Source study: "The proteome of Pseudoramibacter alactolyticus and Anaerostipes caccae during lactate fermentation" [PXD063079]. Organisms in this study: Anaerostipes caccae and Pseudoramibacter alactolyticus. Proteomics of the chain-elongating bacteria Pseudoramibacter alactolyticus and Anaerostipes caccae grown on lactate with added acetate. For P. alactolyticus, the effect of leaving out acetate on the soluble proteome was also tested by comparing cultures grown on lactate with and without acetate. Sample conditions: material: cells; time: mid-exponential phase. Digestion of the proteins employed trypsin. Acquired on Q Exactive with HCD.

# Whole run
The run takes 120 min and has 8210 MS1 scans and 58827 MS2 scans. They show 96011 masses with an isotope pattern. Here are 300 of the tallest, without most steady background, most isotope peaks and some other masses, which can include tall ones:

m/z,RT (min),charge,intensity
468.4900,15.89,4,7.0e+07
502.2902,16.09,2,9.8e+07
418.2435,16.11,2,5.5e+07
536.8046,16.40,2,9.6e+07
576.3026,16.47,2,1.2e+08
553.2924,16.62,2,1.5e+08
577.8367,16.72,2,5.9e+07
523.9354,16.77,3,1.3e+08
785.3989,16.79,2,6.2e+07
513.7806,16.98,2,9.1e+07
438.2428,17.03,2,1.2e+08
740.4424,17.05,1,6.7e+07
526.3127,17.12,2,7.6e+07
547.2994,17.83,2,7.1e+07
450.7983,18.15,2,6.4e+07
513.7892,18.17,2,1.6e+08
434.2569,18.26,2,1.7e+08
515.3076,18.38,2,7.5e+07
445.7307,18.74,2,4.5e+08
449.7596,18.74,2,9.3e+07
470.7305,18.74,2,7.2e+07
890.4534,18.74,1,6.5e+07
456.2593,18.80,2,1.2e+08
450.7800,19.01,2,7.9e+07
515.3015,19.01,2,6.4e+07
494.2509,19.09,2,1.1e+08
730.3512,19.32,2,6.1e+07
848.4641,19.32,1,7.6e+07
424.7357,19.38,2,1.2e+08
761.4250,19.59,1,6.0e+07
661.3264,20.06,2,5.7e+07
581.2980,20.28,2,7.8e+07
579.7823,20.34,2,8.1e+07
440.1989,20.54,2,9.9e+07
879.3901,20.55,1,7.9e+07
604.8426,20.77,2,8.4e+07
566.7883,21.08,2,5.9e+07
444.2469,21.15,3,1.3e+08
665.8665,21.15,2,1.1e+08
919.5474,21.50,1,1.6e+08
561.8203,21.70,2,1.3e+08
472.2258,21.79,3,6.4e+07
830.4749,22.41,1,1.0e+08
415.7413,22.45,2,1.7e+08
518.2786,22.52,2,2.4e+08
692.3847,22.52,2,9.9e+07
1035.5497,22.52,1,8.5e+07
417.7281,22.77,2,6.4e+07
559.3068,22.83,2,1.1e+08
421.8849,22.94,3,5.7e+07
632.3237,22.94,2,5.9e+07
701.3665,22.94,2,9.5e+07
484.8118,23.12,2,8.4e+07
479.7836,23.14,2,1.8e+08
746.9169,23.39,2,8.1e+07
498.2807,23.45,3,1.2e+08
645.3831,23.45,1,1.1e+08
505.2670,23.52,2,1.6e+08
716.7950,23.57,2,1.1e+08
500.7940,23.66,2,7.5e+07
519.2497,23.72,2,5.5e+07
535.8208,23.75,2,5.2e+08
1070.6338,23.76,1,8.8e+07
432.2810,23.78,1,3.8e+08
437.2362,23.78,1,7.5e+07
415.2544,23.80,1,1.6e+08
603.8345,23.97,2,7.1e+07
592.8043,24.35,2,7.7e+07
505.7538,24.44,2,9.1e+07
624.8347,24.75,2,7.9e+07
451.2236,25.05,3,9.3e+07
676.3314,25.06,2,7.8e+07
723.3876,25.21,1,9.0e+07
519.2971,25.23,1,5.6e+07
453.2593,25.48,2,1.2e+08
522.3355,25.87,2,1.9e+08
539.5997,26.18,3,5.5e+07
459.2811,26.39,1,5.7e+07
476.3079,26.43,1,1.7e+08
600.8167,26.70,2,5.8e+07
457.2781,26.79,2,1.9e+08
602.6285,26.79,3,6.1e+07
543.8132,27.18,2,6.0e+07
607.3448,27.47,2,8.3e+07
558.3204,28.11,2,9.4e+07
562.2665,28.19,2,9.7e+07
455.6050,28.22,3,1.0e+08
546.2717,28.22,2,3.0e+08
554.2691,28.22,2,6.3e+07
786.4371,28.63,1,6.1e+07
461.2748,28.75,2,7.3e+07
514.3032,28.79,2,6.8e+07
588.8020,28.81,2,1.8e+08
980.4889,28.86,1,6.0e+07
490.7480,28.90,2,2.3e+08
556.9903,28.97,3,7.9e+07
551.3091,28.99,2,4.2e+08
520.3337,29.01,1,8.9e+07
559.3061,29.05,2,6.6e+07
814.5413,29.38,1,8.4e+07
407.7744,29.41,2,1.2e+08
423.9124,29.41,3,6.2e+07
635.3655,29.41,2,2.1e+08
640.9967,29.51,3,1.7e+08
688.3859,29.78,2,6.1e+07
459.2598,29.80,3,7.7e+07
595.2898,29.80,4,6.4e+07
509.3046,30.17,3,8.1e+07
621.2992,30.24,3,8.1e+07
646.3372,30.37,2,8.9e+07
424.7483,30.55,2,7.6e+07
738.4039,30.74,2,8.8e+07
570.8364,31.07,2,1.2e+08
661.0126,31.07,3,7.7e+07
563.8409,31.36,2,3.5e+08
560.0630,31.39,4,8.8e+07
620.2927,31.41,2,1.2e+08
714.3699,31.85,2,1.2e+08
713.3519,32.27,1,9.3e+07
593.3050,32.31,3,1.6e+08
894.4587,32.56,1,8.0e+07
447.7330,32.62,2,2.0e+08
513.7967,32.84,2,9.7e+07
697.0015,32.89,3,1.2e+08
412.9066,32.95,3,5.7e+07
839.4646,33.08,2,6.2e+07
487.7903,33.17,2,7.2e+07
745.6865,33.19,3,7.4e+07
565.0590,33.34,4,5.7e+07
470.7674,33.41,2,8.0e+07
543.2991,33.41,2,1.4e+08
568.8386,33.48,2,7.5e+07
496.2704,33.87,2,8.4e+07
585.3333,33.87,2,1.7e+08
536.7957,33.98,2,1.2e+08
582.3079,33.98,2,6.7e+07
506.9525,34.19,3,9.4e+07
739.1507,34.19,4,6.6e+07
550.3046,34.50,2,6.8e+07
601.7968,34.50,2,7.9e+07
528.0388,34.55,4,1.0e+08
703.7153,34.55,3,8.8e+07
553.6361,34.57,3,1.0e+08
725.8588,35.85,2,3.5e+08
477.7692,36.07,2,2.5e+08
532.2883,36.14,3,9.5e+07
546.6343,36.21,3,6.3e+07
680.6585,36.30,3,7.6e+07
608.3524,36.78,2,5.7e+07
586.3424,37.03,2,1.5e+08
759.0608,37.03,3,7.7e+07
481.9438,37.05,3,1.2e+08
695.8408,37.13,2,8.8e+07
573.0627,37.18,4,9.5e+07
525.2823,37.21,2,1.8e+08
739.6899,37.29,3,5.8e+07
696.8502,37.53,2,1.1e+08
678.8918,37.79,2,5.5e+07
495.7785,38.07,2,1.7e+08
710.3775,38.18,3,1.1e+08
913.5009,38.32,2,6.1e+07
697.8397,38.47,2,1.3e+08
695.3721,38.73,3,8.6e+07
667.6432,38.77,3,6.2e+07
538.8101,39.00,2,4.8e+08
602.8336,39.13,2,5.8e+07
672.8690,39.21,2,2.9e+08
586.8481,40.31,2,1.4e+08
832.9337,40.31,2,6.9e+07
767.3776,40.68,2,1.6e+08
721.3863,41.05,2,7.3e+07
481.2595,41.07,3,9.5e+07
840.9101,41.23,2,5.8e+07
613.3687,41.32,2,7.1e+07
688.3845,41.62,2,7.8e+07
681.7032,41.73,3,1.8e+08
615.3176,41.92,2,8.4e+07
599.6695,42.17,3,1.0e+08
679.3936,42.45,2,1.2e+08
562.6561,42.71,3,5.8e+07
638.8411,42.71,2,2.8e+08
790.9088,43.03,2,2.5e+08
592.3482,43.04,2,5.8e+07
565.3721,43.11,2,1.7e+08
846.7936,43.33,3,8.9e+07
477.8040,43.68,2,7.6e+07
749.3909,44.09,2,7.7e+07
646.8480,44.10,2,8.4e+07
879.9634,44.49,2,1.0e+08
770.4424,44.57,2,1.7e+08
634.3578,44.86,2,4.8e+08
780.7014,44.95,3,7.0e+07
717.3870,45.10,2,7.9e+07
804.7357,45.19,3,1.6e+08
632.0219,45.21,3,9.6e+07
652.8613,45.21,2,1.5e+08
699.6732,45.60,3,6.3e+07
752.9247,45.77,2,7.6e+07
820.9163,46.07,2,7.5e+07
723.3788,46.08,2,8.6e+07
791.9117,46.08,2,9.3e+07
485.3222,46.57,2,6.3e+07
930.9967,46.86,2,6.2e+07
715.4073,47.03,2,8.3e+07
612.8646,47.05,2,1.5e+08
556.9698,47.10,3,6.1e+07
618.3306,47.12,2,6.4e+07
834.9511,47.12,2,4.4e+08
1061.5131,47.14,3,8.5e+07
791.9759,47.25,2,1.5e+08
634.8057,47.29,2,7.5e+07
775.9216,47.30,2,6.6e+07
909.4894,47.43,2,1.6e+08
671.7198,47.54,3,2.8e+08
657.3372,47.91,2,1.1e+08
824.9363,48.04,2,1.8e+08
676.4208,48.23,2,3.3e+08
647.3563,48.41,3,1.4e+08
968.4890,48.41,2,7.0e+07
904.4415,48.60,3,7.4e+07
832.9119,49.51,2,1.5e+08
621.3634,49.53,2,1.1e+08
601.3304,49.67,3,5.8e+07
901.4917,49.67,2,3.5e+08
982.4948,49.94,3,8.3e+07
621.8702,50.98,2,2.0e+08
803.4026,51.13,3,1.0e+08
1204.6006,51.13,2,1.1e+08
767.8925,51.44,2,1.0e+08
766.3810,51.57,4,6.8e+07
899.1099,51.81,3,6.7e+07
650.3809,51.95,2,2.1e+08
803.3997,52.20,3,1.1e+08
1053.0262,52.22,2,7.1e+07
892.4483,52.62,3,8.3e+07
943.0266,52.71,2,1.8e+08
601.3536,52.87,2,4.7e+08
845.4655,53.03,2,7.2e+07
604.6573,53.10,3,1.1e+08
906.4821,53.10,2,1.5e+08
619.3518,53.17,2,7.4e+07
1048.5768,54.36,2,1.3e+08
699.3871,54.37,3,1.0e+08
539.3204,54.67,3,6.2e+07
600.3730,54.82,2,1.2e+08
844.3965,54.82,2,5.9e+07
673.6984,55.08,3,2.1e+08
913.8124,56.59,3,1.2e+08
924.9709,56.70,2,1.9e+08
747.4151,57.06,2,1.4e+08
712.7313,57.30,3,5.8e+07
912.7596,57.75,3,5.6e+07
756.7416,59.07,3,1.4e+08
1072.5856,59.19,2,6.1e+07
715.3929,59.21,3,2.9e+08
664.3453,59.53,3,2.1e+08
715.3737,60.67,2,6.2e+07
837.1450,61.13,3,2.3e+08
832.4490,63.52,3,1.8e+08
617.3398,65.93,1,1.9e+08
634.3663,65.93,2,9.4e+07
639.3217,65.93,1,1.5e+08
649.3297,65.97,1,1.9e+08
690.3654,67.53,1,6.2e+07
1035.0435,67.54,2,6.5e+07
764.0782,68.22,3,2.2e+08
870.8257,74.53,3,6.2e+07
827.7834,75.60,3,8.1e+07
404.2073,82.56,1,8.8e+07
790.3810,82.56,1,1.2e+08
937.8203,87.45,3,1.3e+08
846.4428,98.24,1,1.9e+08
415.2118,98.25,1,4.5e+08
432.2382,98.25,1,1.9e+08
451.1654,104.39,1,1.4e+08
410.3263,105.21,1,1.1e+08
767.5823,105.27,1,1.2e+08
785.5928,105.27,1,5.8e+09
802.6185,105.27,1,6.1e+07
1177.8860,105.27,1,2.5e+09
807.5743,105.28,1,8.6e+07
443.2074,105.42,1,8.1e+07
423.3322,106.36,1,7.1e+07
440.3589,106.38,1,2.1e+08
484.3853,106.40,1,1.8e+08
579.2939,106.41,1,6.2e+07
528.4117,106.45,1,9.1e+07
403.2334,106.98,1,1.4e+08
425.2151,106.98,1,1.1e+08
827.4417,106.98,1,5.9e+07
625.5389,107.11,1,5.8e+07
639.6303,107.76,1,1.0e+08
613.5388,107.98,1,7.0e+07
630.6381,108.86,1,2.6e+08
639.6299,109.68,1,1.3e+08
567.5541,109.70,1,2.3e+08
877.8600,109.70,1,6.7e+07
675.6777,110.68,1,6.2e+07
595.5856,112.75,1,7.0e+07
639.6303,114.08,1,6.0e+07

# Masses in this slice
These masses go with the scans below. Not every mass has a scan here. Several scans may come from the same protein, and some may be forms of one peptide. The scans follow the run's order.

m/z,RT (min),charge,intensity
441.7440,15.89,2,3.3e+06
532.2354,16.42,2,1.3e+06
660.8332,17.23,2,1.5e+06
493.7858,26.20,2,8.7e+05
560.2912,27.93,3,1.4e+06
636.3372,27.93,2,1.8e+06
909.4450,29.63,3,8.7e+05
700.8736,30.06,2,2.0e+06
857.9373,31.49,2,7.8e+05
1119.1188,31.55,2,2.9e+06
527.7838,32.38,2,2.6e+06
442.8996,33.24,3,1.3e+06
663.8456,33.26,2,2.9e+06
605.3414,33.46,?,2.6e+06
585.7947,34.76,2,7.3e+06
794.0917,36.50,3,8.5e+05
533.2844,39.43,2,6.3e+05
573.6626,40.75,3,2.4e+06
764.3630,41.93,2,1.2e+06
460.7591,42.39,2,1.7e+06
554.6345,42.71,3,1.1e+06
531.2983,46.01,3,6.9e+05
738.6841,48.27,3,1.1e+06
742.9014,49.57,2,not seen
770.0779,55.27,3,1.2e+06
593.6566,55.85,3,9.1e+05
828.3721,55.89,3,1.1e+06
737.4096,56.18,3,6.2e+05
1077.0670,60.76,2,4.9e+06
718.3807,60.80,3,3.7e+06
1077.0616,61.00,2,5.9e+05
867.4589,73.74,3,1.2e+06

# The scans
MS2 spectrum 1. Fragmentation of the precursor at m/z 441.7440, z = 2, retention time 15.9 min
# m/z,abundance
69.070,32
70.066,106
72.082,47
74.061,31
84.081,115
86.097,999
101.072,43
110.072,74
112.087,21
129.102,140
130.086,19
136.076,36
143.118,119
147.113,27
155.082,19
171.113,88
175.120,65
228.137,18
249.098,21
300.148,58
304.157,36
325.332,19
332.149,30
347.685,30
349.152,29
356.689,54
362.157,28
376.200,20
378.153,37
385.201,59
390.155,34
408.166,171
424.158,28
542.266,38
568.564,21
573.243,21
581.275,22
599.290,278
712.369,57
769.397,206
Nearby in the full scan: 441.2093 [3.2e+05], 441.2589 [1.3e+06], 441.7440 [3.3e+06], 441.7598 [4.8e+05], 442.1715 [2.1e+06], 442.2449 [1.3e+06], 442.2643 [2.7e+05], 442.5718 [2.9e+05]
Peak annotations: 175.120 (y1 +R) | 304.157 (y2 +E) | 542.266 (y4 +TH) | 599.290 (y5 +G) | 300.148 (y5^2) | 712.369 (y6 +I) | 356.689 (y6^2) | 769.397 (y7 +G) | 385.201 (y7^2) | 171.113 (b2 +IG) | 581.275 (y5-18) | 347.685 (y6-18^2) | 376.200 (y7-18^2) | 143.118 (a2) | 74.061 (Imm-T) | 86.097 (Imm-L/I) | 110.072 (Imm-H) | 112.087 (Imm-R-17)
Proposed peptides:
1. IGIGTHER - 99%

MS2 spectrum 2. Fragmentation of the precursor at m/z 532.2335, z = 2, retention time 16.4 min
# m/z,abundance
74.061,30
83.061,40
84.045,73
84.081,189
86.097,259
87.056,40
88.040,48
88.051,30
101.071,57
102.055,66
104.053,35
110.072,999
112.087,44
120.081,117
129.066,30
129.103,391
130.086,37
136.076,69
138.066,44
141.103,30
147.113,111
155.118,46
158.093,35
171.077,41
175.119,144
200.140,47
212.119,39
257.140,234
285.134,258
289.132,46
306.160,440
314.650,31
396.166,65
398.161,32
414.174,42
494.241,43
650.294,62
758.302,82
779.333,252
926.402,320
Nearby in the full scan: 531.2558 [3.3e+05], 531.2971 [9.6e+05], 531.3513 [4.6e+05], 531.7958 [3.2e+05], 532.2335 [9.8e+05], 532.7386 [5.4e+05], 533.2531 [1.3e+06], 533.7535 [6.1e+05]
Peak annotations: 175.119 (y1 +R) | 306.160 (y2 +M) | 650.294 (y5 +TQD) | 779.333 (y6 +E) | 926.402 (y7 +F) | 285.134 (b2 +HF) | 414.174 (b3 +E) | 758.302 (b6 +TQD) | 158.093 (y1-17) | 289.132 (y2-17) | 396.166 (b3-18) | 257.140 (a2) | 74.061 (Imm-T) | 84.045 (Imm-E-18) | 88.040 (Imm-D) | 101.071 (Imm-Q) | 102.055 (Imm-E) | 104.053 (Imm-M) | 110.072 (Imm-H) | 112.087 (Imm-R-17) | 120.081 (Imm-F)
Proposed peptides:
1. HFETQDMR - 90%

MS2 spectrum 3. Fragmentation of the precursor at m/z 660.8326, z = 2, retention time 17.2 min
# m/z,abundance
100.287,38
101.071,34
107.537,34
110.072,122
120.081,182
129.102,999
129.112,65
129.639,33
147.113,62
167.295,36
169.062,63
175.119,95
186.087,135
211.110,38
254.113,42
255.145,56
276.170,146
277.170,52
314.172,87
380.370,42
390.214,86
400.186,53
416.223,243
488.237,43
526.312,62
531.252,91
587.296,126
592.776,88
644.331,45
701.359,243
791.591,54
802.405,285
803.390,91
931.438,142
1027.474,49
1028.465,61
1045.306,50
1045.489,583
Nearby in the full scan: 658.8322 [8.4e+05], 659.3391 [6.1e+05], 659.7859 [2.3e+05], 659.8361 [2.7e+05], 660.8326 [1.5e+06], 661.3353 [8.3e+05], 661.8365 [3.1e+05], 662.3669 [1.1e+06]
Peak annotations: 175.119 (y1 +R) | 416.223 (y4 +GSP) | 531.252 (y5 +D) | 644.331 (y6 +I) | 701.359 (y7 +G) | 802.405 (y8 +T) | 931.438 (y9 +E) | 1045.489 (y10 +N) | 587.296 (y11^2 +K) | 276.170 (b2 +FK) | 390.214 (b3 +N) | 255.145 (y2-17) | 1027.474 (y10-18) | 1028.465 (y10-17) | 120.081 (Imm-F) | 129.112 (Imm-R)
Proposed peptides:
1. FKNETGIDGSPR - 99%

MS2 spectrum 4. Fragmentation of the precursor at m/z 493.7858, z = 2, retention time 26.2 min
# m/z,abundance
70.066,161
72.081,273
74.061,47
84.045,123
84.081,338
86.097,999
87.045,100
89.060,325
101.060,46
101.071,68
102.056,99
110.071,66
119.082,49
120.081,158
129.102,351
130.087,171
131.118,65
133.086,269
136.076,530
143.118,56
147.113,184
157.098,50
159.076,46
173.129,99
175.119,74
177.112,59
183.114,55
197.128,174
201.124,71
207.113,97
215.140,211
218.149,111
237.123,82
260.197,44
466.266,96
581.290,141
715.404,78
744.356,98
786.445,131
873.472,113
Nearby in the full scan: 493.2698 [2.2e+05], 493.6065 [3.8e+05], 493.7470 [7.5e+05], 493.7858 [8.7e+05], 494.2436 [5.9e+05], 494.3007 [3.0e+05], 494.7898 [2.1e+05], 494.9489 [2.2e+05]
Peak annotations: 175.119 (y1 +R) | 715.404 (y6) | 786.445 (y7 +A) | 873.472 (y8 +S) | 201.124 (b2 +LS) | 183.114 (b2-18) | 173.129 (a2) | 84.045 (Imm-E-18) | 86.097 (Imm-L/I) | 102.056 (Imm-E)
Proposed peptides:
1. LSAAENILR - 95%

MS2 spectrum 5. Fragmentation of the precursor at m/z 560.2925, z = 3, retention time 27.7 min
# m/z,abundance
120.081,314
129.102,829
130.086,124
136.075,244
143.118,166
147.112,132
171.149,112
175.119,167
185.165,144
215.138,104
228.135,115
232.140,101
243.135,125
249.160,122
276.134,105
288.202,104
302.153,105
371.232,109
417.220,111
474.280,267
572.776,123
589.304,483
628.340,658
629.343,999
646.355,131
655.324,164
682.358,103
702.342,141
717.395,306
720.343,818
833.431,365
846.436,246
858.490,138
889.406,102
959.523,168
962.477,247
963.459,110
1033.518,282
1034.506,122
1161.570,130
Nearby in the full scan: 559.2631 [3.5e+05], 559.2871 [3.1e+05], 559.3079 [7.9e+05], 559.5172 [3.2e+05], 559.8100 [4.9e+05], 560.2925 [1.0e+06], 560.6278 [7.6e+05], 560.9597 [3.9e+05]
Peak annotations: 175.119 (y1 +R) | 232.140 (y2 +G) | 474.280 (y4 +NK) | 589.304 (y5 +D) | 720.343 (y6 +M) | 833.431 (y7 +I) | 417.220 (y7^2) | 962.477 (y8 +E) | 1033.518 (y9 +A) | 1161.570 (y10 +Q) | 371.232 (b3 +KLE) | 646.355 (b5 +FQ) | 717.395 (b6 +A) | 846.436 (b7 +E) | 959.523 (b8 +I) | 702.342 (y6-18) | 572.776 (y10-17^2) | 628.340 (b5-18) | 215.138 (LE-28 internal) | 243.135 (LE internal) | 276.134 (FQ internal) | 120.081 (Imm-F)
Proposed peptides:
1. KLEFQAEIMDNKGR - 99%

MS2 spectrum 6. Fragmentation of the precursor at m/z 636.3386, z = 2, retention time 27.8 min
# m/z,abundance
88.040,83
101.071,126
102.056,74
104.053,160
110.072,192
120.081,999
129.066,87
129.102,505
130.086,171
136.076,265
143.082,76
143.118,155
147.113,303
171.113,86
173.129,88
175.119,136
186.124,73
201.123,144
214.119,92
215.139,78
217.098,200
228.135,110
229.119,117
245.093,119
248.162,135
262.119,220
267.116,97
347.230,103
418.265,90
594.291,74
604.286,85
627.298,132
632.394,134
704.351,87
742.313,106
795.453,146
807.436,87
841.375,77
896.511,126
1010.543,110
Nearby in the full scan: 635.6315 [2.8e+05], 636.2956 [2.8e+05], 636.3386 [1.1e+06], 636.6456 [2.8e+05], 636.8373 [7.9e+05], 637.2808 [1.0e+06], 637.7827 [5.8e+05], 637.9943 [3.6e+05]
Peak annotations: 147.113 (y1 +K) | 248.162 (y2 +T) | 347.230 (y3 +V) | 418.265 (y4 +A) | 632.394 (y6 +TL) | 795.453 (y7 +Y) | 896.511 (y8 +T) | 1010.543 (y9 +N) | 262.119 (b2 +FN) | 129.102 (y1-18) | 130.086 (y1-17) | 245.093 (b2-17) | 143.118 (AV-28 internal) | 171.113 (AV internal) | 173.129 (VT-28 internal) | 201.123 (VT internal) | 215.139 (TL internal) | 120.081 (Imm-F) | 136.076 (Imm-Y)
Proposed peptides:
1. FNNTYTLAVTK - 99%

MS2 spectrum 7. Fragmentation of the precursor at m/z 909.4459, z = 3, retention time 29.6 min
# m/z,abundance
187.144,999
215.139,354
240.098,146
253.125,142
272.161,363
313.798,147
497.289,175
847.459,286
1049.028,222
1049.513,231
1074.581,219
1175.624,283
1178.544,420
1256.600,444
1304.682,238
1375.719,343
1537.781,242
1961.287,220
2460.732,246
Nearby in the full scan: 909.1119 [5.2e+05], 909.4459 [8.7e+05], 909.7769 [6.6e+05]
Peak annotations: 847.459 (y7) | 1074.581 (y9 +NL) | 1175.624 (y10 +T) | 1304.682 (y11 +Q(+0.98)) | 1375.719 (y12 +A) | 1049.513 (y19^2) | 1178.544 (y21^2 +EE) | 1256.600 (y23^2 +GV) | 215.139 (b2 +TI) | 272.161 (b3 +G) | 187.144 (a2)
Proposed peptides:
1. TIGVEEGTSNAEYAQ(+0.98)TNLSEENKIK - 50%
2. TIGVEEGTSN(+0.98)AEYAQTNLSEENKIK - 35%

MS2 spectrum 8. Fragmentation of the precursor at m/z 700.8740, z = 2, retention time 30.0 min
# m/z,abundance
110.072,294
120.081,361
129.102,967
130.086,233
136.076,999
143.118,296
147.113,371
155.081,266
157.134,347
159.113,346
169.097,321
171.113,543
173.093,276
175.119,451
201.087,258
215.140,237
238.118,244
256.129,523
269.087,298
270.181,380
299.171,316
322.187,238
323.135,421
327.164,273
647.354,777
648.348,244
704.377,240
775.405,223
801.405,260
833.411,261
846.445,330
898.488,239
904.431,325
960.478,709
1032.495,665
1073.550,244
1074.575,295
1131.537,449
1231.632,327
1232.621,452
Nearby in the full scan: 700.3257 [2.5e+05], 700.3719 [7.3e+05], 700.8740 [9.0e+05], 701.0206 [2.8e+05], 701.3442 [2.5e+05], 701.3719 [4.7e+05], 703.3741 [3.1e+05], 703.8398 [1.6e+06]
Peak annotations: 175.119 (y1 +R) | 322.187 (y2 +F) | 647.354 (y5 +PVE) | 775.405 (y6 +Q) | 846.445 (y7 +A) | 960.478 (y8 +N) | 1231.632 (y11 +SAL) | 169.097 (b2 +AP) | 256.129 (b3 +S) | 327.164 (b4 +A) | 238.118 (b3-18) | 833.411 (b9-17) | 299.171 (a4) | 120.081 (Imm-F)
Proposed peptides:
1. APSALNAQPVEFR picked at isotope +1 - 99%

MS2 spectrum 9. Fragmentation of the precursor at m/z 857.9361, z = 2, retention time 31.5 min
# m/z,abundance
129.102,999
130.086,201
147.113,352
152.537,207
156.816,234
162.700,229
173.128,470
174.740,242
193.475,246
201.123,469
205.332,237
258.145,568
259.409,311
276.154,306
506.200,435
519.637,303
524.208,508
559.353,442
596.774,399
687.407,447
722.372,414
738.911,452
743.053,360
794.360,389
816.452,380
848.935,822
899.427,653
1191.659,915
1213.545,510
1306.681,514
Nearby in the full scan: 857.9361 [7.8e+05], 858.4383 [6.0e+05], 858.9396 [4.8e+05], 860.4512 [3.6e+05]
Peak annotations: 147.113 (y1 +K) | 276.154 (y2 +E) | 559.353 (y5 +GII) | 687.407 (y6 +Q) | 816.452 (y7 +E) | 1191.659 (y10 +YLV) | 1306.681 (y11 +D) | 722.372 (y12^2 +H) | 524.208 (b5) | 899.427 (b8 +YLV) | 1213.545 (b11 +EQG) | 129.102 (y1-18) | 130.086 (y1-17) | 258.145 (y2-18) | 506.200 (b5-18) | 848.935 (parent-18^2)
Proposed peptides:
1. EAAHDYLVEQGIIEK - 99%

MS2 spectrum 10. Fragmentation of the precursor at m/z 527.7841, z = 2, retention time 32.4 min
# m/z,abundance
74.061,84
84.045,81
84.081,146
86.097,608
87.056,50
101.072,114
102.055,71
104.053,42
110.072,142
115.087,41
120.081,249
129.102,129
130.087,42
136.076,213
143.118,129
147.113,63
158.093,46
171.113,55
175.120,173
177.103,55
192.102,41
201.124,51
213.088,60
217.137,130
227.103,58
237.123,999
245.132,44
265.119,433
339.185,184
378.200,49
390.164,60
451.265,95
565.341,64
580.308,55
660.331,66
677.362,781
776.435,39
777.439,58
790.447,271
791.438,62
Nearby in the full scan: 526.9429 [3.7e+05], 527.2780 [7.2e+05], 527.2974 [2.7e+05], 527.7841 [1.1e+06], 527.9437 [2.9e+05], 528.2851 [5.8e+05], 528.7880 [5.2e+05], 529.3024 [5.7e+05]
Peak annotations: 175.120 (y1 +R) | 451.265 (y3 +YI) | 580.308 (y4 +E) | 677.362 (y5 +P) | 339.185 (y5^2) | 790.447 (y6 +L) | 265.119 (b2 +TY) | 378.200 (b3 +L) | 158.093 (y1-17) | 660.331 (y5-17) | 74.061 (a1) | 237.123 (a2) | 227.103 (PE internal) | 390.164 (PEY internal) | 84.045 (Imm-E-18) | 86.097 (Imm-L/I) | 102.055 (Imm-E) | 136.076 (Imm-Y)
Proposed peptides:
1. TYLPEYIR - 99%

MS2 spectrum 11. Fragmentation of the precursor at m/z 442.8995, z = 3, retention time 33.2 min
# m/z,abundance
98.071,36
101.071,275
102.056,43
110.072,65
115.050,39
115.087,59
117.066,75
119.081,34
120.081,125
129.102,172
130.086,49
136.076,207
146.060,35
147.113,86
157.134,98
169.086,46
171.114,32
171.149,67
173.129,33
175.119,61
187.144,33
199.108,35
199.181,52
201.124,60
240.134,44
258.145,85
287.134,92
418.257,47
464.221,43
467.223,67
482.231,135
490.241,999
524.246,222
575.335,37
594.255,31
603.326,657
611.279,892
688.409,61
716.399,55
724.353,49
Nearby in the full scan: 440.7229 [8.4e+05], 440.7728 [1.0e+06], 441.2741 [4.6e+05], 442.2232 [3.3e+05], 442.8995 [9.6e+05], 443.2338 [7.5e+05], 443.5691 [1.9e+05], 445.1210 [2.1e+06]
Peak annotations: 467.223 (y3 +YRE) | 524.246 (y4 +G) | 611.279 (y5 +S) | 724.353 (y6 +I) | 490.241 (b4) | 603.326 (b5 +L) | 716.399 (b6 +I) | 287.134 (y2-17) | 594.255 (y5-17) | 688.409 (a6) | 173.129 (IS-28 internal) | 201.124 (IS internal) | 240.134 (ISG-18 internal) | 258.145 (ISG internal) | 464.221 (SGYR internal) | 102.056 (Imm-E) | 120.081 (Imm-F) | 136.076 (Imm-Y)
Proposed peptides:
1. RFADLISGYRE - 99%

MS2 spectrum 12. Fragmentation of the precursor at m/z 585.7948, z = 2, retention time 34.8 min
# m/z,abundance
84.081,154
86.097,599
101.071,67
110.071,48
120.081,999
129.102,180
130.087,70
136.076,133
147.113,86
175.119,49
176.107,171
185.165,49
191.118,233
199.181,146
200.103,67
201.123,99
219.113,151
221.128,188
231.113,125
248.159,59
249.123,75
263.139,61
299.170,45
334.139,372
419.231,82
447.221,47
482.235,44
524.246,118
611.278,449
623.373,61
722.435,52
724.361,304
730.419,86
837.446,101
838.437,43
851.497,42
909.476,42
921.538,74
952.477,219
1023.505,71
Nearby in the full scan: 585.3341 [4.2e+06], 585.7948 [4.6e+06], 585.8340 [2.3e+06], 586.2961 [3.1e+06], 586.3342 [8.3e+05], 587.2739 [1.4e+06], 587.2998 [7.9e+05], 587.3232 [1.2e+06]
Relative to scan 11, the neutral mass is about 156.10 Da lighter. Shared peaks include that scan's y4, y5 and y6. Moved by the same mass: that scan's b4 to 334.139 (b3 here), b5 to 447.221 (b4 here).
Peak annotations: 524.246 (y4) | 611.278 (y5 +S) | 724.361 (y6 +I) | 837.446 (y7 +L) | 419.231 (y7^2) | 952.477 (y8 +D) | 1023.505 (y9 +A) | 219.113 (b2 +FA) | 334.139 (b3 +D) | 447.221 (b4 +L) | 191.118 (a2) | 201.123 (IS internal) | 86.097 (Imm-L/I) | 120.081 (Imm-F) | 136.076 (Imm-Y)
Proposed peptides:
1. FADLISGYRE - 99%

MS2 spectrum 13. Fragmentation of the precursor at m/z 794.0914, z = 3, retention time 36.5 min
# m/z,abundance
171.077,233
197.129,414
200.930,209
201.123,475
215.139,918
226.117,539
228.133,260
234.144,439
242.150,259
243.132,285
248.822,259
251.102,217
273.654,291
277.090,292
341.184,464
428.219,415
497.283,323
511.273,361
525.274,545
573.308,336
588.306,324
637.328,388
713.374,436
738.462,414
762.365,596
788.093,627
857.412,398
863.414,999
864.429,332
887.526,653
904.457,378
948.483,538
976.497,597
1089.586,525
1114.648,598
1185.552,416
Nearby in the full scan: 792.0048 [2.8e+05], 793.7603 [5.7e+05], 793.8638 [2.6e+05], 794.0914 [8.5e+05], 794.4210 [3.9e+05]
Peak annotations: 234.144 (y2 +SK) | 762.365 (y7) | 863.414 (y8 +T) | 976.497 (y9 +I) | 1089.586 (y10 +L) | 243.132 (b2 +EI) | 525.274 (b9^2) | 573.308 (b10-17^2) | 637.328 (b11-17^2) | 215.139 (a2)
Proposed peptides:
1. EINKEQGLHLQLITDEGNISK picked at isotope +1 - 90%

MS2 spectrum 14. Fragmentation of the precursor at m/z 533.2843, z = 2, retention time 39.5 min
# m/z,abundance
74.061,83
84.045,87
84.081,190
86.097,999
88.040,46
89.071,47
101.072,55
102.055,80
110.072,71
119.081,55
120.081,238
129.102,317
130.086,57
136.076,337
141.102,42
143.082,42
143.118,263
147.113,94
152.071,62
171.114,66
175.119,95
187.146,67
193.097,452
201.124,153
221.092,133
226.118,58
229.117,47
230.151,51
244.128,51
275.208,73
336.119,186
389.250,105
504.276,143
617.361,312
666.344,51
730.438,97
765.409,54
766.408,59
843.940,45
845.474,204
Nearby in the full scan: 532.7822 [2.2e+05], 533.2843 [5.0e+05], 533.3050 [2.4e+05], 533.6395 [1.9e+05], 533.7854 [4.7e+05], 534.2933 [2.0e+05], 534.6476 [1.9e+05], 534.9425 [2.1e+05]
Peak annotations: 175.119 (y1 +R) | 389.250 (y3 +LT) | 504.276 (y4 +D) | 617.361 (y5 +I) | 730.438 (y6 +I) | 845.474 (y7 +D) | 221.092 (b2 +GY) | 336.119 (b3 +D) | 244.128 (y4-17^2) | 193.097 (a2) | 201.124 (DI-28 internal) | 229.117 (DI internal) | 74.061 (Imm-T) | 86.097 (Imm-L/I) | 88.040 (Imm-D) | 136.076 (Imm-Y)
Proposed peptides:
1. GYDIIDLTR - 99%

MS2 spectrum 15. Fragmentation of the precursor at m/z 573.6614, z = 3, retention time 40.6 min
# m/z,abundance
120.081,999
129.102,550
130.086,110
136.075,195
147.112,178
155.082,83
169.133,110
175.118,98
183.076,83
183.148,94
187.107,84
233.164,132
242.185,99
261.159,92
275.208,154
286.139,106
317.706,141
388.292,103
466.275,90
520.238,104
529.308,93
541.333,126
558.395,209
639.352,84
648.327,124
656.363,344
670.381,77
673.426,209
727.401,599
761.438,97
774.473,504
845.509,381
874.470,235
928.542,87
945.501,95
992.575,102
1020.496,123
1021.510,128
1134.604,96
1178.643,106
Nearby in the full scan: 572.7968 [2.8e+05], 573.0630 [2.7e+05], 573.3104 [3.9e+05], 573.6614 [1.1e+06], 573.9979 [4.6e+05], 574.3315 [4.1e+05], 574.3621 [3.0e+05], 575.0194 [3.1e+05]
Peak annotations: 147.112 (y1 +K) | 275.208 (y2 +K) | 388.292 (y3 +L) | 558.395 (y5 +GL) | 673.426 (y6 +D) | 774.473 (y7 +T) | 845.509 (y8 +A) | 992.575 (y9 +F) | 1178.643 (y11 +DA) | 639.352 (y12^2 +V) | 541.333 (b5) | 656.363 (b6 +D) | 727.401 (b7 +A) | 874.470 (b8 +F) | 945.501 (b9 +A) | 129.102 (y1-18) | 130.086 (y1-17) | 242.185 (LK internal) | 286.139 (VDA internal) | 120.081 (Imm-F)
Proposed peptides:
1. KVDVVDAFATDGLLKK - 99%

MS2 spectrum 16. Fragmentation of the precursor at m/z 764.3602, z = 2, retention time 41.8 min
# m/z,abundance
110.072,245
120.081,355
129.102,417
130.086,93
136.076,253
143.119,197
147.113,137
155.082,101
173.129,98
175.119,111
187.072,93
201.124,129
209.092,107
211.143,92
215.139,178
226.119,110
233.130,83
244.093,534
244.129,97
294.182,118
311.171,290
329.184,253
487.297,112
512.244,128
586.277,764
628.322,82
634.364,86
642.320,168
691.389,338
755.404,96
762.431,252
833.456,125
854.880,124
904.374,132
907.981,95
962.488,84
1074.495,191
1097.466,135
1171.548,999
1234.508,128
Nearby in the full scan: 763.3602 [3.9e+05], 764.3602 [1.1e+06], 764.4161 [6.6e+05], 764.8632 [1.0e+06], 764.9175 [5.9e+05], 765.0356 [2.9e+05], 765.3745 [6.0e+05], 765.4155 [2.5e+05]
Peak annotations: 147.113 (y1 +K) | 294.182 (y2 +F) | 1074.495 (y9) | 1171.548 (y10 +P) | 586.277 (y10^2) | 187.072 (b2 +AD) | 244.093 (b3 +G) | 129.102 (y1-18) | 130.086 (y1-17) | 155.082 (PG internal) | 211.143 (IP internal) | 120.081 (Imm-F) | 136.076 (Imm-Y)
Proposed peptides:
1. ADGIPGLC(+57.02)ETYGFK - 99%

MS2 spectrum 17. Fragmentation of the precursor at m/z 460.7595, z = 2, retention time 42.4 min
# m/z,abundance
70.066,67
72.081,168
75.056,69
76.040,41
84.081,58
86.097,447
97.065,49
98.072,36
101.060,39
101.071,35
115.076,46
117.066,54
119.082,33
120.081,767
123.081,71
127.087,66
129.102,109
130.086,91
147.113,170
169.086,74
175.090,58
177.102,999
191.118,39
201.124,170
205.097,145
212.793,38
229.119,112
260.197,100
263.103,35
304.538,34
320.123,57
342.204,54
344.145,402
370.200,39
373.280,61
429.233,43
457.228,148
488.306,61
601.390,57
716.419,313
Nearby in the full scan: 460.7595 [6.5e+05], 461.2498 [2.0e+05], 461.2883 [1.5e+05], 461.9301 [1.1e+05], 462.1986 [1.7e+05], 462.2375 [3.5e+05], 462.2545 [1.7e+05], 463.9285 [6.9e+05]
Peak annotations: 147.113 (y1 +K) | 260.197 (y2 +I) | 373.280 (y3 +L) | 488.306 (y4 +D) | 601.390 (y5 +I) | 716.419 (y6 +D) | 205.097 (b2 +GF) | 320.123 (b3 +D) | 129.102 (y1-18) | 130.086 (y1-17) | 177.102 (a2) | 201.124 (DI-28 internal) | 229.119 (DI internal) | 263.103 (FD internal) | 342.204 (IDL internal) | 344.145 (DID internal) | 457.228 (DIDL internal) | 84.081 (Imm-K-17) | 86.097 (Imm-L/I) | 120.081 (Imm-F)
Proposed peptides:
1. GFDIDLIK - 99%

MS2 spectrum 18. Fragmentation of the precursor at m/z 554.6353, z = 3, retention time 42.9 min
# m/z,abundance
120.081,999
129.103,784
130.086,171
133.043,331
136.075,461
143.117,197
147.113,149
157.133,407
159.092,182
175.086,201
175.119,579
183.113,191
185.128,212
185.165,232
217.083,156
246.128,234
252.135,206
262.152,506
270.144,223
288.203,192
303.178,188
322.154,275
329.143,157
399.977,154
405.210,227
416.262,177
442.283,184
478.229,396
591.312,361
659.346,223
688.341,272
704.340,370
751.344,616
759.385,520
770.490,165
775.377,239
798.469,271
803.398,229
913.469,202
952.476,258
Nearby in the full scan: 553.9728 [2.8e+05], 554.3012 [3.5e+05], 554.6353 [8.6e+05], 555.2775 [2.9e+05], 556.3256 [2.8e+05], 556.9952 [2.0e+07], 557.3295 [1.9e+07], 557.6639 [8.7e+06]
Peak annotations: 175.119 (y1 +R) | 262.152 (y2 +S) | 478.229 (y4 +TD) | 591.312 (y5 +I) | 751.344 (y6 +C(+57.02)) | 798.469 (b8) | 133.043 (Imm-C(cam))
Proposed peptides:
1. KIDLAISGIC(+57.02)ITDSR - 90%

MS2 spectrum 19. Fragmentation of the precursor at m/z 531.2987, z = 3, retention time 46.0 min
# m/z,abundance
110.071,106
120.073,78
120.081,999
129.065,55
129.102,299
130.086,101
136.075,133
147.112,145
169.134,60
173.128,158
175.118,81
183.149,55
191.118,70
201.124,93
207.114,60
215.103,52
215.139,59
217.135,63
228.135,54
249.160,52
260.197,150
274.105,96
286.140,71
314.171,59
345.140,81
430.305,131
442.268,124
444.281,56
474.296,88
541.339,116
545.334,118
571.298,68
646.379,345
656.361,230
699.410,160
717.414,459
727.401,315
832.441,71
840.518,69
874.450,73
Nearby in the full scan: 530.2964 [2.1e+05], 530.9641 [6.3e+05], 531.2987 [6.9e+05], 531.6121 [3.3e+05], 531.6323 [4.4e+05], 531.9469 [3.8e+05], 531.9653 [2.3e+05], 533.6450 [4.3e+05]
Peak annotations: 147.112 (y1 +K) | 260.197 (y2 +L) | 430.305 (y4 +GL) | 545.334 (y5 +D) | 646.379 (y6 +T) | 717.414 (y7 +A) | 442.268 (b4) | 541.339 (b5 +V) | 656.361 (b6 +D) | 727.401 (b7 +A) | 129.102 (y1-18) | 130.086 (y1-17) | 699.410 (y7-18) | 215.103 (VD internal) | 274.105 (TDG internal) | 286.140 (VDA internal) | 314.171 (VDV internal) | 345.140 (ATDG internal) | 120.081 (Imm-F)
Proposed peptides:
1. KVDVVDAFATDGLLK picked at isotope +1 - 99%

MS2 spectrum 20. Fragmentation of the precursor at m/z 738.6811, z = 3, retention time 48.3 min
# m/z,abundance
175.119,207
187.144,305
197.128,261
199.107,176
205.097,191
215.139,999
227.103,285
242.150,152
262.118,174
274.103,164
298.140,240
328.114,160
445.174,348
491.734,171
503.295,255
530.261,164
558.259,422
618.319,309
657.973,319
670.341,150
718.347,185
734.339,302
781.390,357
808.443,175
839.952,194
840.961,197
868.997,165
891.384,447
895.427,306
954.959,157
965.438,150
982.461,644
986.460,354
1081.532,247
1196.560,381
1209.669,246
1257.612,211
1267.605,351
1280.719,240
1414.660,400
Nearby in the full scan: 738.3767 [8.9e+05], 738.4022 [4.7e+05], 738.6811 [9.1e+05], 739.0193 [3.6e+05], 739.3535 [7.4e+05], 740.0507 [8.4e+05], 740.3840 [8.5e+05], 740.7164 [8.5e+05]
Peak annotations: 175.119 (y1 +R) | 503.295 (y4 +EAK) | 618.319 (y5 +D) | 781.390 (y6 +Y) | 895.427 (y7 +N) | 982.461 (y8 +S) | 491.734 (y8^2) | 1081.532 (y9 +V) | 1196.560 (y10 +D) | 1267.605 (y11 +A) | 1414.660 (y12 +F) | 986.460 (y17^2) | 657.973 (y17^3) | 965.438 (y8-17) | 215.139 (a2) | 199.107 (PE-28 internal) | 227.103 (PE internal) | 298.140 (PEA internal) | 445.174 (PEAM(+15.99) internal) | 558.259 (PEAM(+15.99)I internal)
Proposed peptides:
1. EIPEAM(+15.99)IFADVSNYDEAKR - 90%

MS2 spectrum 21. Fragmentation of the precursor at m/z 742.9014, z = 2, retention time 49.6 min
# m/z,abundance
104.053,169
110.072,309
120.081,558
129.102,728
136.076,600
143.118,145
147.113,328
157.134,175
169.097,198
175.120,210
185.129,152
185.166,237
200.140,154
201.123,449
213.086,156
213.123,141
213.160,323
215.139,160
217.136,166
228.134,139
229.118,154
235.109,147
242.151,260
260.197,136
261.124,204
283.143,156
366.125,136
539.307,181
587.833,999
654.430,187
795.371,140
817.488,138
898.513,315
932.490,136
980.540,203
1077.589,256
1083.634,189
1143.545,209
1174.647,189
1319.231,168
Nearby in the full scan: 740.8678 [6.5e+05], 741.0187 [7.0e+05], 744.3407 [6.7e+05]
Peak annotations: 175.120 (y1 +R) | 654.430 (y6) | 817.488 (y7 +Y) | 980.540 (y8 +Y) | 1077.589 (y9 +P) | 539.307 (y9^2) | 1174.647 (y10 +P) | 587.833 (y10^2) | 283.143 (a2) | 120.081 (Imm-F) | 136.076 (Imm-Y)
Proposed peptides:
1. YFPPYYAVPVIR - 90%

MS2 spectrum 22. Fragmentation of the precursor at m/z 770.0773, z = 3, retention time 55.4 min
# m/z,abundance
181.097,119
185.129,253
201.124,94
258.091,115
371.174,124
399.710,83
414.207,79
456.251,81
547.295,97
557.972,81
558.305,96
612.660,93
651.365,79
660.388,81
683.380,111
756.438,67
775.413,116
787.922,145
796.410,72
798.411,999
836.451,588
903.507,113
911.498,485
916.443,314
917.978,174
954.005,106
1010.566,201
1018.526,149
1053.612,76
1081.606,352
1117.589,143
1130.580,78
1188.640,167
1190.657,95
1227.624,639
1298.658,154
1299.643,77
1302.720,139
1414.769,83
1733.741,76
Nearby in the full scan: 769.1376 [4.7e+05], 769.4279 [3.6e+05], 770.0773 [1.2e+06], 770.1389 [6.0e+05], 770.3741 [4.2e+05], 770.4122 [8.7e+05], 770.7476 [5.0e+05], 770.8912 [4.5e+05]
Peak annotations: 916.443 (y8) | 1130.580 (y10 +TL) | 1227.624 (y11 +P) | 1298.658 (y12 +A) | 414.207 (b4) | 683.380 (b7 +LGV) | 798.411 (b8 +D) | 399.710 (b8^2) | 911.498 (b9 +I) | 456.251 (b9^2) | 1010.566 (b10 +V) | 1081.606 (b11 +A) | 1053.612 (a11)
Proposed peptides:
1. RAADLGVDIVAPTLFGYTEATK - 90%

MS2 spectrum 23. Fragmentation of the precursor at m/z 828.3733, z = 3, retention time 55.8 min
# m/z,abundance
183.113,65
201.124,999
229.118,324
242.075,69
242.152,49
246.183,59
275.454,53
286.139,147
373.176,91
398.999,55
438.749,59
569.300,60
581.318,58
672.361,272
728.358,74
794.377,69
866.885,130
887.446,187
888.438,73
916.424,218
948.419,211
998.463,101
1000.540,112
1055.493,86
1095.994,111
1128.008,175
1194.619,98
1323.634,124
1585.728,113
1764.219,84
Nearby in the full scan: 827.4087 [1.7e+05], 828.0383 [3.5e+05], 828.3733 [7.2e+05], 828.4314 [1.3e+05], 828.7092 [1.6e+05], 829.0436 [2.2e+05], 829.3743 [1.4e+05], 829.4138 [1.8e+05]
Peak annotations: 246.183 (y2 +VK) | 672.361 (y6) | 887.446 (y8 +NT) | 1000.540 (y9 +I) | 569.300 (y10^2 +H) | 1194.619 (y11 +G) | 1323.634 (y12 +E) | 1585.728 (y14 +MM) | 866.885 (y15^2 +M(+15.99)) | 948.419 (y16^2 +Y) | 229.118 (b2 +DL) | 286.139 (b3 +G) | 373.176 (b4 +S) | 916.424 (y16-64^2) | 201.124 (a2)
Proposed peptides:
1. DLGSDVYM(+15.99)MMEGHINTPEEAVK picked at isotope +1 - 70%
2. DLGSDVYMM(+15.99)MEGHINTPEEAVK picked at isotope +1 - 20%
3. DLGSDVYMMM(+15.99)EGHINTPEEAVK picked at isotope +1 - 10%

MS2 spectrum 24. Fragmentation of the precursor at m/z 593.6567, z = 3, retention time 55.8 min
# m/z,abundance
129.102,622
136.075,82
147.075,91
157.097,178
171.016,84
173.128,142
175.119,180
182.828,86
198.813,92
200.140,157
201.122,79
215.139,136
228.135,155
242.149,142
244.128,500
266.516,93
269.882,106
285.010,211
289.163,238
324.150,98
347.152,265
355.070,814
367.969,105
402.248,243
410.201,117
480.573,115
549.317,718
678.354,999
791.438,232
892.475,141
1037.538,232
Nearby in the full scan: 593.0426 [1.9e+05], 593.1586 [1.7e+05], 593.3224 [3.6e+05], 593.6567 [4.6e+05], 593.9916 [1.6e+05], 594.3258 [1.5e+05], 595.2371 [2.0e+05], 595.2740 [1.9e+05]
Peak annotations: 175.119 (y1 +R) | 289.163 (y2 +N) | 402.248 (y3 +L) | 549.317 (y4 +F) | 678.354 (y5 +E) | 791.438 (y6 +L) | 892.475 (y7 +T) | 157.097 (b2 +GV) | 129.102 (a2) | 173.128 (LS-28 internal) | 200.140 (LN-28 internal) | 201.122 (LS internal) | 215.139 (TL internal) | 228.135 (LN internal) | 242.149 (QL internal) | 244.128 (VGS internal)
Proposed peptides:
1. GVGSQLSIGSTLEFLNR picked at isotope +1 - 99%

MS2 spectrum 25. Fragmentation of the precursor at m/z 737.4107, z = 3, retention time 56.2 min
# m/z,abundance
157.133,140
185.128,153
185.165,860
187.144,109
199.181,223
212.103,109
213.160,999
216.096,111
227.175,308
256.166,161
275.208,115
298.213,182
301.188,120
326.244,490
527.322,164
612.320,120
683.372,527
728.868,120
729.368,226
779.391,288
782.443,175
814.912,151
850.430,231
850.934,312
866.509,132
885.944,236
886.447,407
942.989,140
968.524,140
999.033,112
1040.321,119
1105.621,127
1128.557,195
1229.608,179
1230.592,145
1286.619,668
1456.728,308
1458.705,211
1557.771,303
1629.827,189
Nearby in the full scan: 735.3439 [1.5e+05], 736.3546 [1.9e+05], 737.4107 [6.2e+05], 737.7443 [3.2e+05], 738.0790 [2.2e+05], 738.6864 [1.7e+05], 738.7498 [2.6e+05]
Peak annotations: 275.208 (y2 +KK) | 683.372 (y6) | 782.443 (y7 +V) | 968.524 (y8 +W) | 1128.557 (y9 +C(+57.02)) | 1229.608 (y10 +T) | 1286.619 (y11 +G) | 1456.728 (y13 +GL) | 728.868 (y13^2) | 1557.771 (y14 +T) | 779.391 (y14^2) | 814.912 (y15^2 +A) | 850.430 (y16^2 +A) | 885.944 (y17^2 +A) | 999.033 (y19^2 +LL) | 213.160 (b2 +LV) | 326.244 (b3 +L) | 185.165 (a2) | 157.133 (LA-28 internal) | 185.128 (LA internal) | 199.181 (LL-28 internal) | 227.175 (LL internal) | 256.166 (LAA internal) | 298.213 (LLA internal) | 729.368 (y13^2 M+1) | 850.934 (y16^2 M+1) | 886.447 (y17^2 M+1)
Proposed peptides:
1. LVLLAAATGLGTC(+57.02)WVGSTYKK picked at isotope +1 - 99%

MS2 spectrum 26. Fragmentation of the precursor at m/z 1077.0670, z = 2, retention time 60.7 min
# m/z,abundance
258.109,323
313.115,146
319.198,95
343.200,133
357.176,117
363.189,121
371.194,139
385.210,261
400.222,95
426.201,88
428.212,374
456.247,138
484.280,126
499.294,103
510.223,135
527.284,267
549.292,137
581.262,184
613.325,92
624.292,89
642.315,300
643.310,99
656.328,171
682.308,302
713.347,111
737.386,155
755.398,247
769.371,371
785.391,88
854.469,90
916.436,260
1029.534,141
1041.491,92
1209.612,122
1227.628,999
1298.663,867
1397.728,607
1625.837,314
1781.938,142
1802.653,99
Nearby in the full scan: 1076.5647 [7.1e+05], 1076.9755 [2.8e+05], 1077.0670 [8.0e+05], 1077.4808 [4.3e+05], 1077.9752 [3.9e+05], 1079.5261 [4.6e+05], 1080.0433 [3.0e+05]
Peak annotations: 319.198 (y3 +ATK) | 549.292 (y5 +TE) | 769.371 (y7 +GY) | 916.436 (y8 +F) | 1029.534 (y9 +L) | 1227.628 (y11 +PT) | 1298.663 (y12 +A) | 1397.728 (y13 +V) | 1625.837 (y15 +DI) | 1781.938 (y17 +GV) | 258.109 (b3 +AAD) | 371.194 (b4 +L) | 428.212 (b5 +G) | 527.284 (b6 +V) | 642.315 (b7 +D) | 755.398 (b8 +I) | 854.469 (b9 +V) | 1209.612 (y11-18) | 624.292 (b7-18) | 737.386 (b8-18) | 343.200 (a4) | 400.222 (a5) | 357.176 (ADLG internal) | 385.210 (DLGV internal)
Proposed peptides:
1. AADLGVDIVAPTLFGYTEATK picked at isotope +1 - 99%

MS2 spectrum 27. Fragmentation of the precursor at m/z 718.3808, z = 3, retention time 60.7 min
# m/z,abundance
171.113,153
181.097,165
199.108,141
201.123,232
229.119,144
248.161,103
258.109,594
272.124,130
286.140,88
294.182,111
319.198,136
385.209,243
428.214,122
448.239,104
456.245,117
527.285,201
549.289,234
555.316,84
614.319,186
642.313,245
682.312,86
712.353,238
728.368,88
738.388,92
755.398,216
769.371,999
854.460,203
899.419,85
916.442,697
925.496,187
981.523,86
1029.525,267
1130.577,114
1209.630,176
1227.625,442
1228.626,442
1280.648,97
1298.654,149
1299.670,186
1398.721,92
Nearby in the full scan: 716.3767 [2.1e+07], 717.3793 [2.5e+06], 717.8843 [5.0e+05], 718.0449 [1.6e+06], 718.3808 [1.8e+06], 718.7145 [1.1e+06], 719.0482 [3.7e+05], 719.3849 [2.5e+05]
Peak annotations: 248.161 (y2 +TK) | 319.198 (y3 +A) | 448.239 (y4 +E) | 549.289 (y5 +T) | 712.353 (y6 +Y) | 769.371 (y7 +G) | 916.442 (y8 +F) | 1029.525 (y9 +L) | 1130.577 (y10 +T) | 1227.625 (y11 +P) | 614.319 (y11^2) | 1298.654 (y12 +A) | 258.109 (b3 +AAD) | 428.214 (b5 +LG) | 527.285 (b6 +V) | 642.313 (b7 +D) | 755.398 (b8 +I) | 854.460 (b9 +V) | 925.496 (b10 +A) | 899.419 (y8-17) | 1209.630 (y11-18) | 1280.648 (y12-18) | 171.113 (LG internal) | 181.097 (PT-18 internal) | 199.108 (PT internal) | 201.123 (DL-28 internal) | 229.119 (DL internal) | 272.124 (GVD internal) | 286.140 (DLG internal) | 385.209 (DLGV internal) | 1228.626 (y11 M+1)
Proposed peptides:
1. AADLGVDIVAPTLFGYTEATK picked at isotope +1 - 99%

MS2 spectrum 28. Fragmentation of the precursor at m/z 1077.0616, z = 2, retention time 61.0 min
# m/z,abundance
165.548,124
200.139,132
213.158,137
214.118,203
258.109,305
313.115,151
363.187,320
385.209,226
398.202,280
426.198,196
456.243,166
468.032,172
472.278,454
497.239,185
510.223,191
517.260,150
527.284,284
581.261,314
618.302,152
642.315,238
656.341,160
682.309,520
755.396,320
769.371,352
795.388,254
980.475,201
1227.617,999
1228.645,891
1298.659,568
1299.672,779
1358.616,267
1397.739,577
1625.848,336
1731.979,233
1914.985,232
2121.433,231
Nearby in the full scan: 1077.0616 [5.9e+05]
Peak annotations: 769.371 (y7) | 1227.617 (y11) | 1298.659 (y12 +A) | 1397.739 (y13 +V) | 1625.848 (y15 +DI) | 258.109 (b3 +AAD) | 527.284 (b6 +LGV) | 642.315 (b7 +D) | 755.396 (b8 +I) | 385.209 (DLGV internal) | 1299.672 (y12 M+1)
Proposed peptides:
1. AADLGVDIVAPTLFGYTEATK picked at isotope +1 - 90%

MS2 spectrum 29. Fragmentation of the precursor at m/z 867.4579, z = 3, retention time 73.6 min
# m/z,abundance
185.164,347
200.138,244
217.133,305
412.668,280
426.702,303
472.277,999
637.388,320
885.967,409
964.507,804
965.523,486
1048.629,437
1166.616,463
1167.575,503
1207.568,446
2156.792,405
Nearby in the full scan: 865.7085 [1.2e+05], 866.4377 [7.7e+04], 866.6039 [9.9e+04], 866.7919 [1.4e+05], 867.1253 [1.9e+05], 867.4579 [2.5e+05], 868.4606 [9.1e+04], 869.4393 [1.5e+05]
Peak annotations: 472.277 (y4) | 964.507 (y8) | 200.138 (b2 +AK)
Proposed peptides:
1. AKELGFEVIDFAISNPFTFPVEK picked at isotope +2 - 60%

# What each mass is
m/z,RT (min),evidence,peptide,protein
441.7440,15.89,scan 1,IGIGTHER,Thioesterase family protein (B0MBZ2)
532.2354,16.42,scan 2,HFETQDMR,N-acylglucosamine-6-phosphate 2-epimerase (B0MDG9)
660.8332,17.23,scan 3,FKNETGIDGSPR,"ABC transporter, substrate-binding protein, QAT family (B0MJK0)"
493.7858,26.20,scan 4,LSAAENILR,Citrate synthase (B0MBT0)
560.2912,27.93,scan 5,KLEFQAEIMDNKGR,Thioesterase family protein (B0MBZ2)
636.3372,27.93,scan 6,FNNTYTLAVTK,"ABC transporter, substrate-binding protein, QAT family (B0MJK0)"
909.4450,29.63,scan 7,TIGVEEGTSNAEYAQ(+0.98)TNLSEENKIK (uncertain),"ABC transporter, substrate-binding protein, family 3 (B0MJ07)"
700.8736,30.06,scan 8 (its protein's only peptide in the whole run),APSALNAQPVEFR picked at isotope +1,Putative nitroreductase TM1586 domain-containing protein (B0MFC9) (rests on one peptide)
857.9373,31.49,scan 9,EAAHDYLVEQGIIEK,"ABC transporter, substrate-binding protein, QAT family (B0MJK0)"
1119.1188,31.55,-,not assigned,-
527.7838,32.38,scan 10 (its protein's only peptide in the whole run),TYLPEYIR,Putative nitroreductase TM1586 domain-containing protein (B0MFC9) (rests on one peptide)
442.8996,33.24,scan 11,RFADLISGYRE,N-acylglucosamine-6-phosphate 2-epimerase (B0MDG9)
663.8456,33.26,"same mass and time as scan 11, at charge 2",RFADLISGYRE,N-acylglucosamine-6-phosphate 2-epimerase (B0MDG9)
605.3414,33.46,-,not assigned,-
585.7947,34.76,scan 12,FADLISGYRE,N-acylglucosamine-6-phosphate 2-epimerase (B0MDG9)
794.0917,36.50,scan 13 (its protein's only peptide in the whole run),EINKEQGLHLQLITDEGNISK picked at isotope +1,Putative nitroreductase TM1586 domain-containing protein (B0MFC9) (rests on one peptide)
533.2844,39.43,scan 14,GYDIIDLTR,Citrate synthase (B0MBT0)
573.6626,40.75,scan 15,KVDVVDAFATDGLLKK,"ABC transporter, substrate-binding protein, QAT family (B0MJK0)"
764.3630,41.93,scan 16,ADGIPGLC(+57.02)ETYGFK,"ABC transporter, substrate-binding protein, QAT family (B0MJK0)"
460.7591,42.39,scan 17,GFDIDLIK,"ABC transporter, substrate-binding protein, family 3 (B0MJ07)"
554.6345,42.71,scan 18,KIDLAISGIC(+57.02)ITDSR,"ABC transporter, substrate-binding protein, family 3 (B0MJ07)"
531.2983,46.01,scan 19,KVDVVDAFATDGLLK picked at isotope +1,"ABC transporter, substrate-binding protein, QAT family (B0MJK0)"
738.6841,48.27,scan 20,EIPEAM(+15.99)IFADVSNYDEAKR,N-acylglucosamine-6-phosphate 2-epimerase (B0MDG9)
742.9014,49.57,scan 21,YFPPYYAVPVIR,"ABC transporter, substrate-binding protein, QAT family (B0MJK0)"
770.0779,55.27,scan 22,RAADLGVDIVAPTLFGYTEATK,N-acylglucosamine-6-phosphate 2-epimerase (B0MDG9)
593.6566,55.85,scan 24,GVGSQLSIGSTLEFLNR picked at isotope +1,"ABC transporter, substrate-binding protein, QAT family (B0MJK0)"
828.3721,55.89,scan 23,DLGSDVYM(+15.99)MMEGHINTPEEAVK picked at isotope +1 (site uncertain),N-acylglucosamine-6-phosphate 2-epimerase (B0MDG9)
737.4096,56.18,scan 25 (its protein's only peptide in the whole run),LVLLAAATGLGTC(+57.02)WVGSTYKK picked at isotope +1,Putative nitroreductase TM1586 domain-containing protein (B0MFC9) (rests on one peptide)
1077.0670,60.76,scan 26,AADLGVDIVAPTLFGYTEATK picked at isotope +1,N-acylglucosamine-6-phosphate 2-epimerase (B0MDG9)
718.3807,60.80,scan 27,AADLGVDIVAPTLFGYTEATK picked at isotope +1,N-acylglucosamine-6-phosphate 2-epimerase (B0MDG9)
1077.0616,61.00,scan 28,AADLGVDIVAPTLFGYTEATK picked at isotope +1,N-acylglucosamine-6-phosphate 2-epimerase (B0MDG9)
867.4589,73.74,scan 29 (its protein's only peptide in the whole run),AKELGFEVIDFAISNPFTFPVEK picked at isotope +2 (uncertain),"AP endonuclease, family 2 (B0MBA3), if the peptide is right (rests on one peptide)"

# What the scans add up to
- Scans 1 and 5: 2 peptides of Thioesterase family protein (ANACAC_00935, B0MBZ2, Anaerostipes caccae). These scans cover residues 91-112 of its 129 residues.
- Scans 2, 11, 12, 20, 22, 23, 26, 27 and 28: 7 peptides of N-acylglucosamine-6-phosphate 2-epimerase (ANACAC_01612, B0MDG9, Anaerostipes caccae). These scans cover residues 162-209, 217-238 and 262-272 of its 272 residues.
- Scans 3, 6, 9, 15, 16, 19, 21 and 24: 8 peptides of ABC transporter, substrate-binding protein, QAT family (ANACAC_03812, B0MJK0, Anaerostipes caccae). These scans cover residues 355-365, 381-423, 431-446, 458-469 and 511-525 of its 525 residues.
- Scans 4 and 14: 2 peptides of Citrate synthase (ANACAC_01101, B0MBT0, Anaerostipes caccae). These scans cover residues 80-88 and 212-220 of its 455 residues.
- Scans 7, 17 and 18: 3 peptides of ABC transporter, substrate-binding protein, family 3 (ANACAC_03612, B0MJ07, Anaerostipes caccae). These scans cover residues 81-88, 116-130 and 165-189 of its 283 residues.
- Scans 8, 10, 13 and 25: 4 peptides of Putative nitroreductase TM1586 domain-containing protein (ANACAC_02464, B0MFC9, Anaerostipes caccae). These scans cover residues 15-22, 35-55, 92-112 and 180-192 of its 240 residues.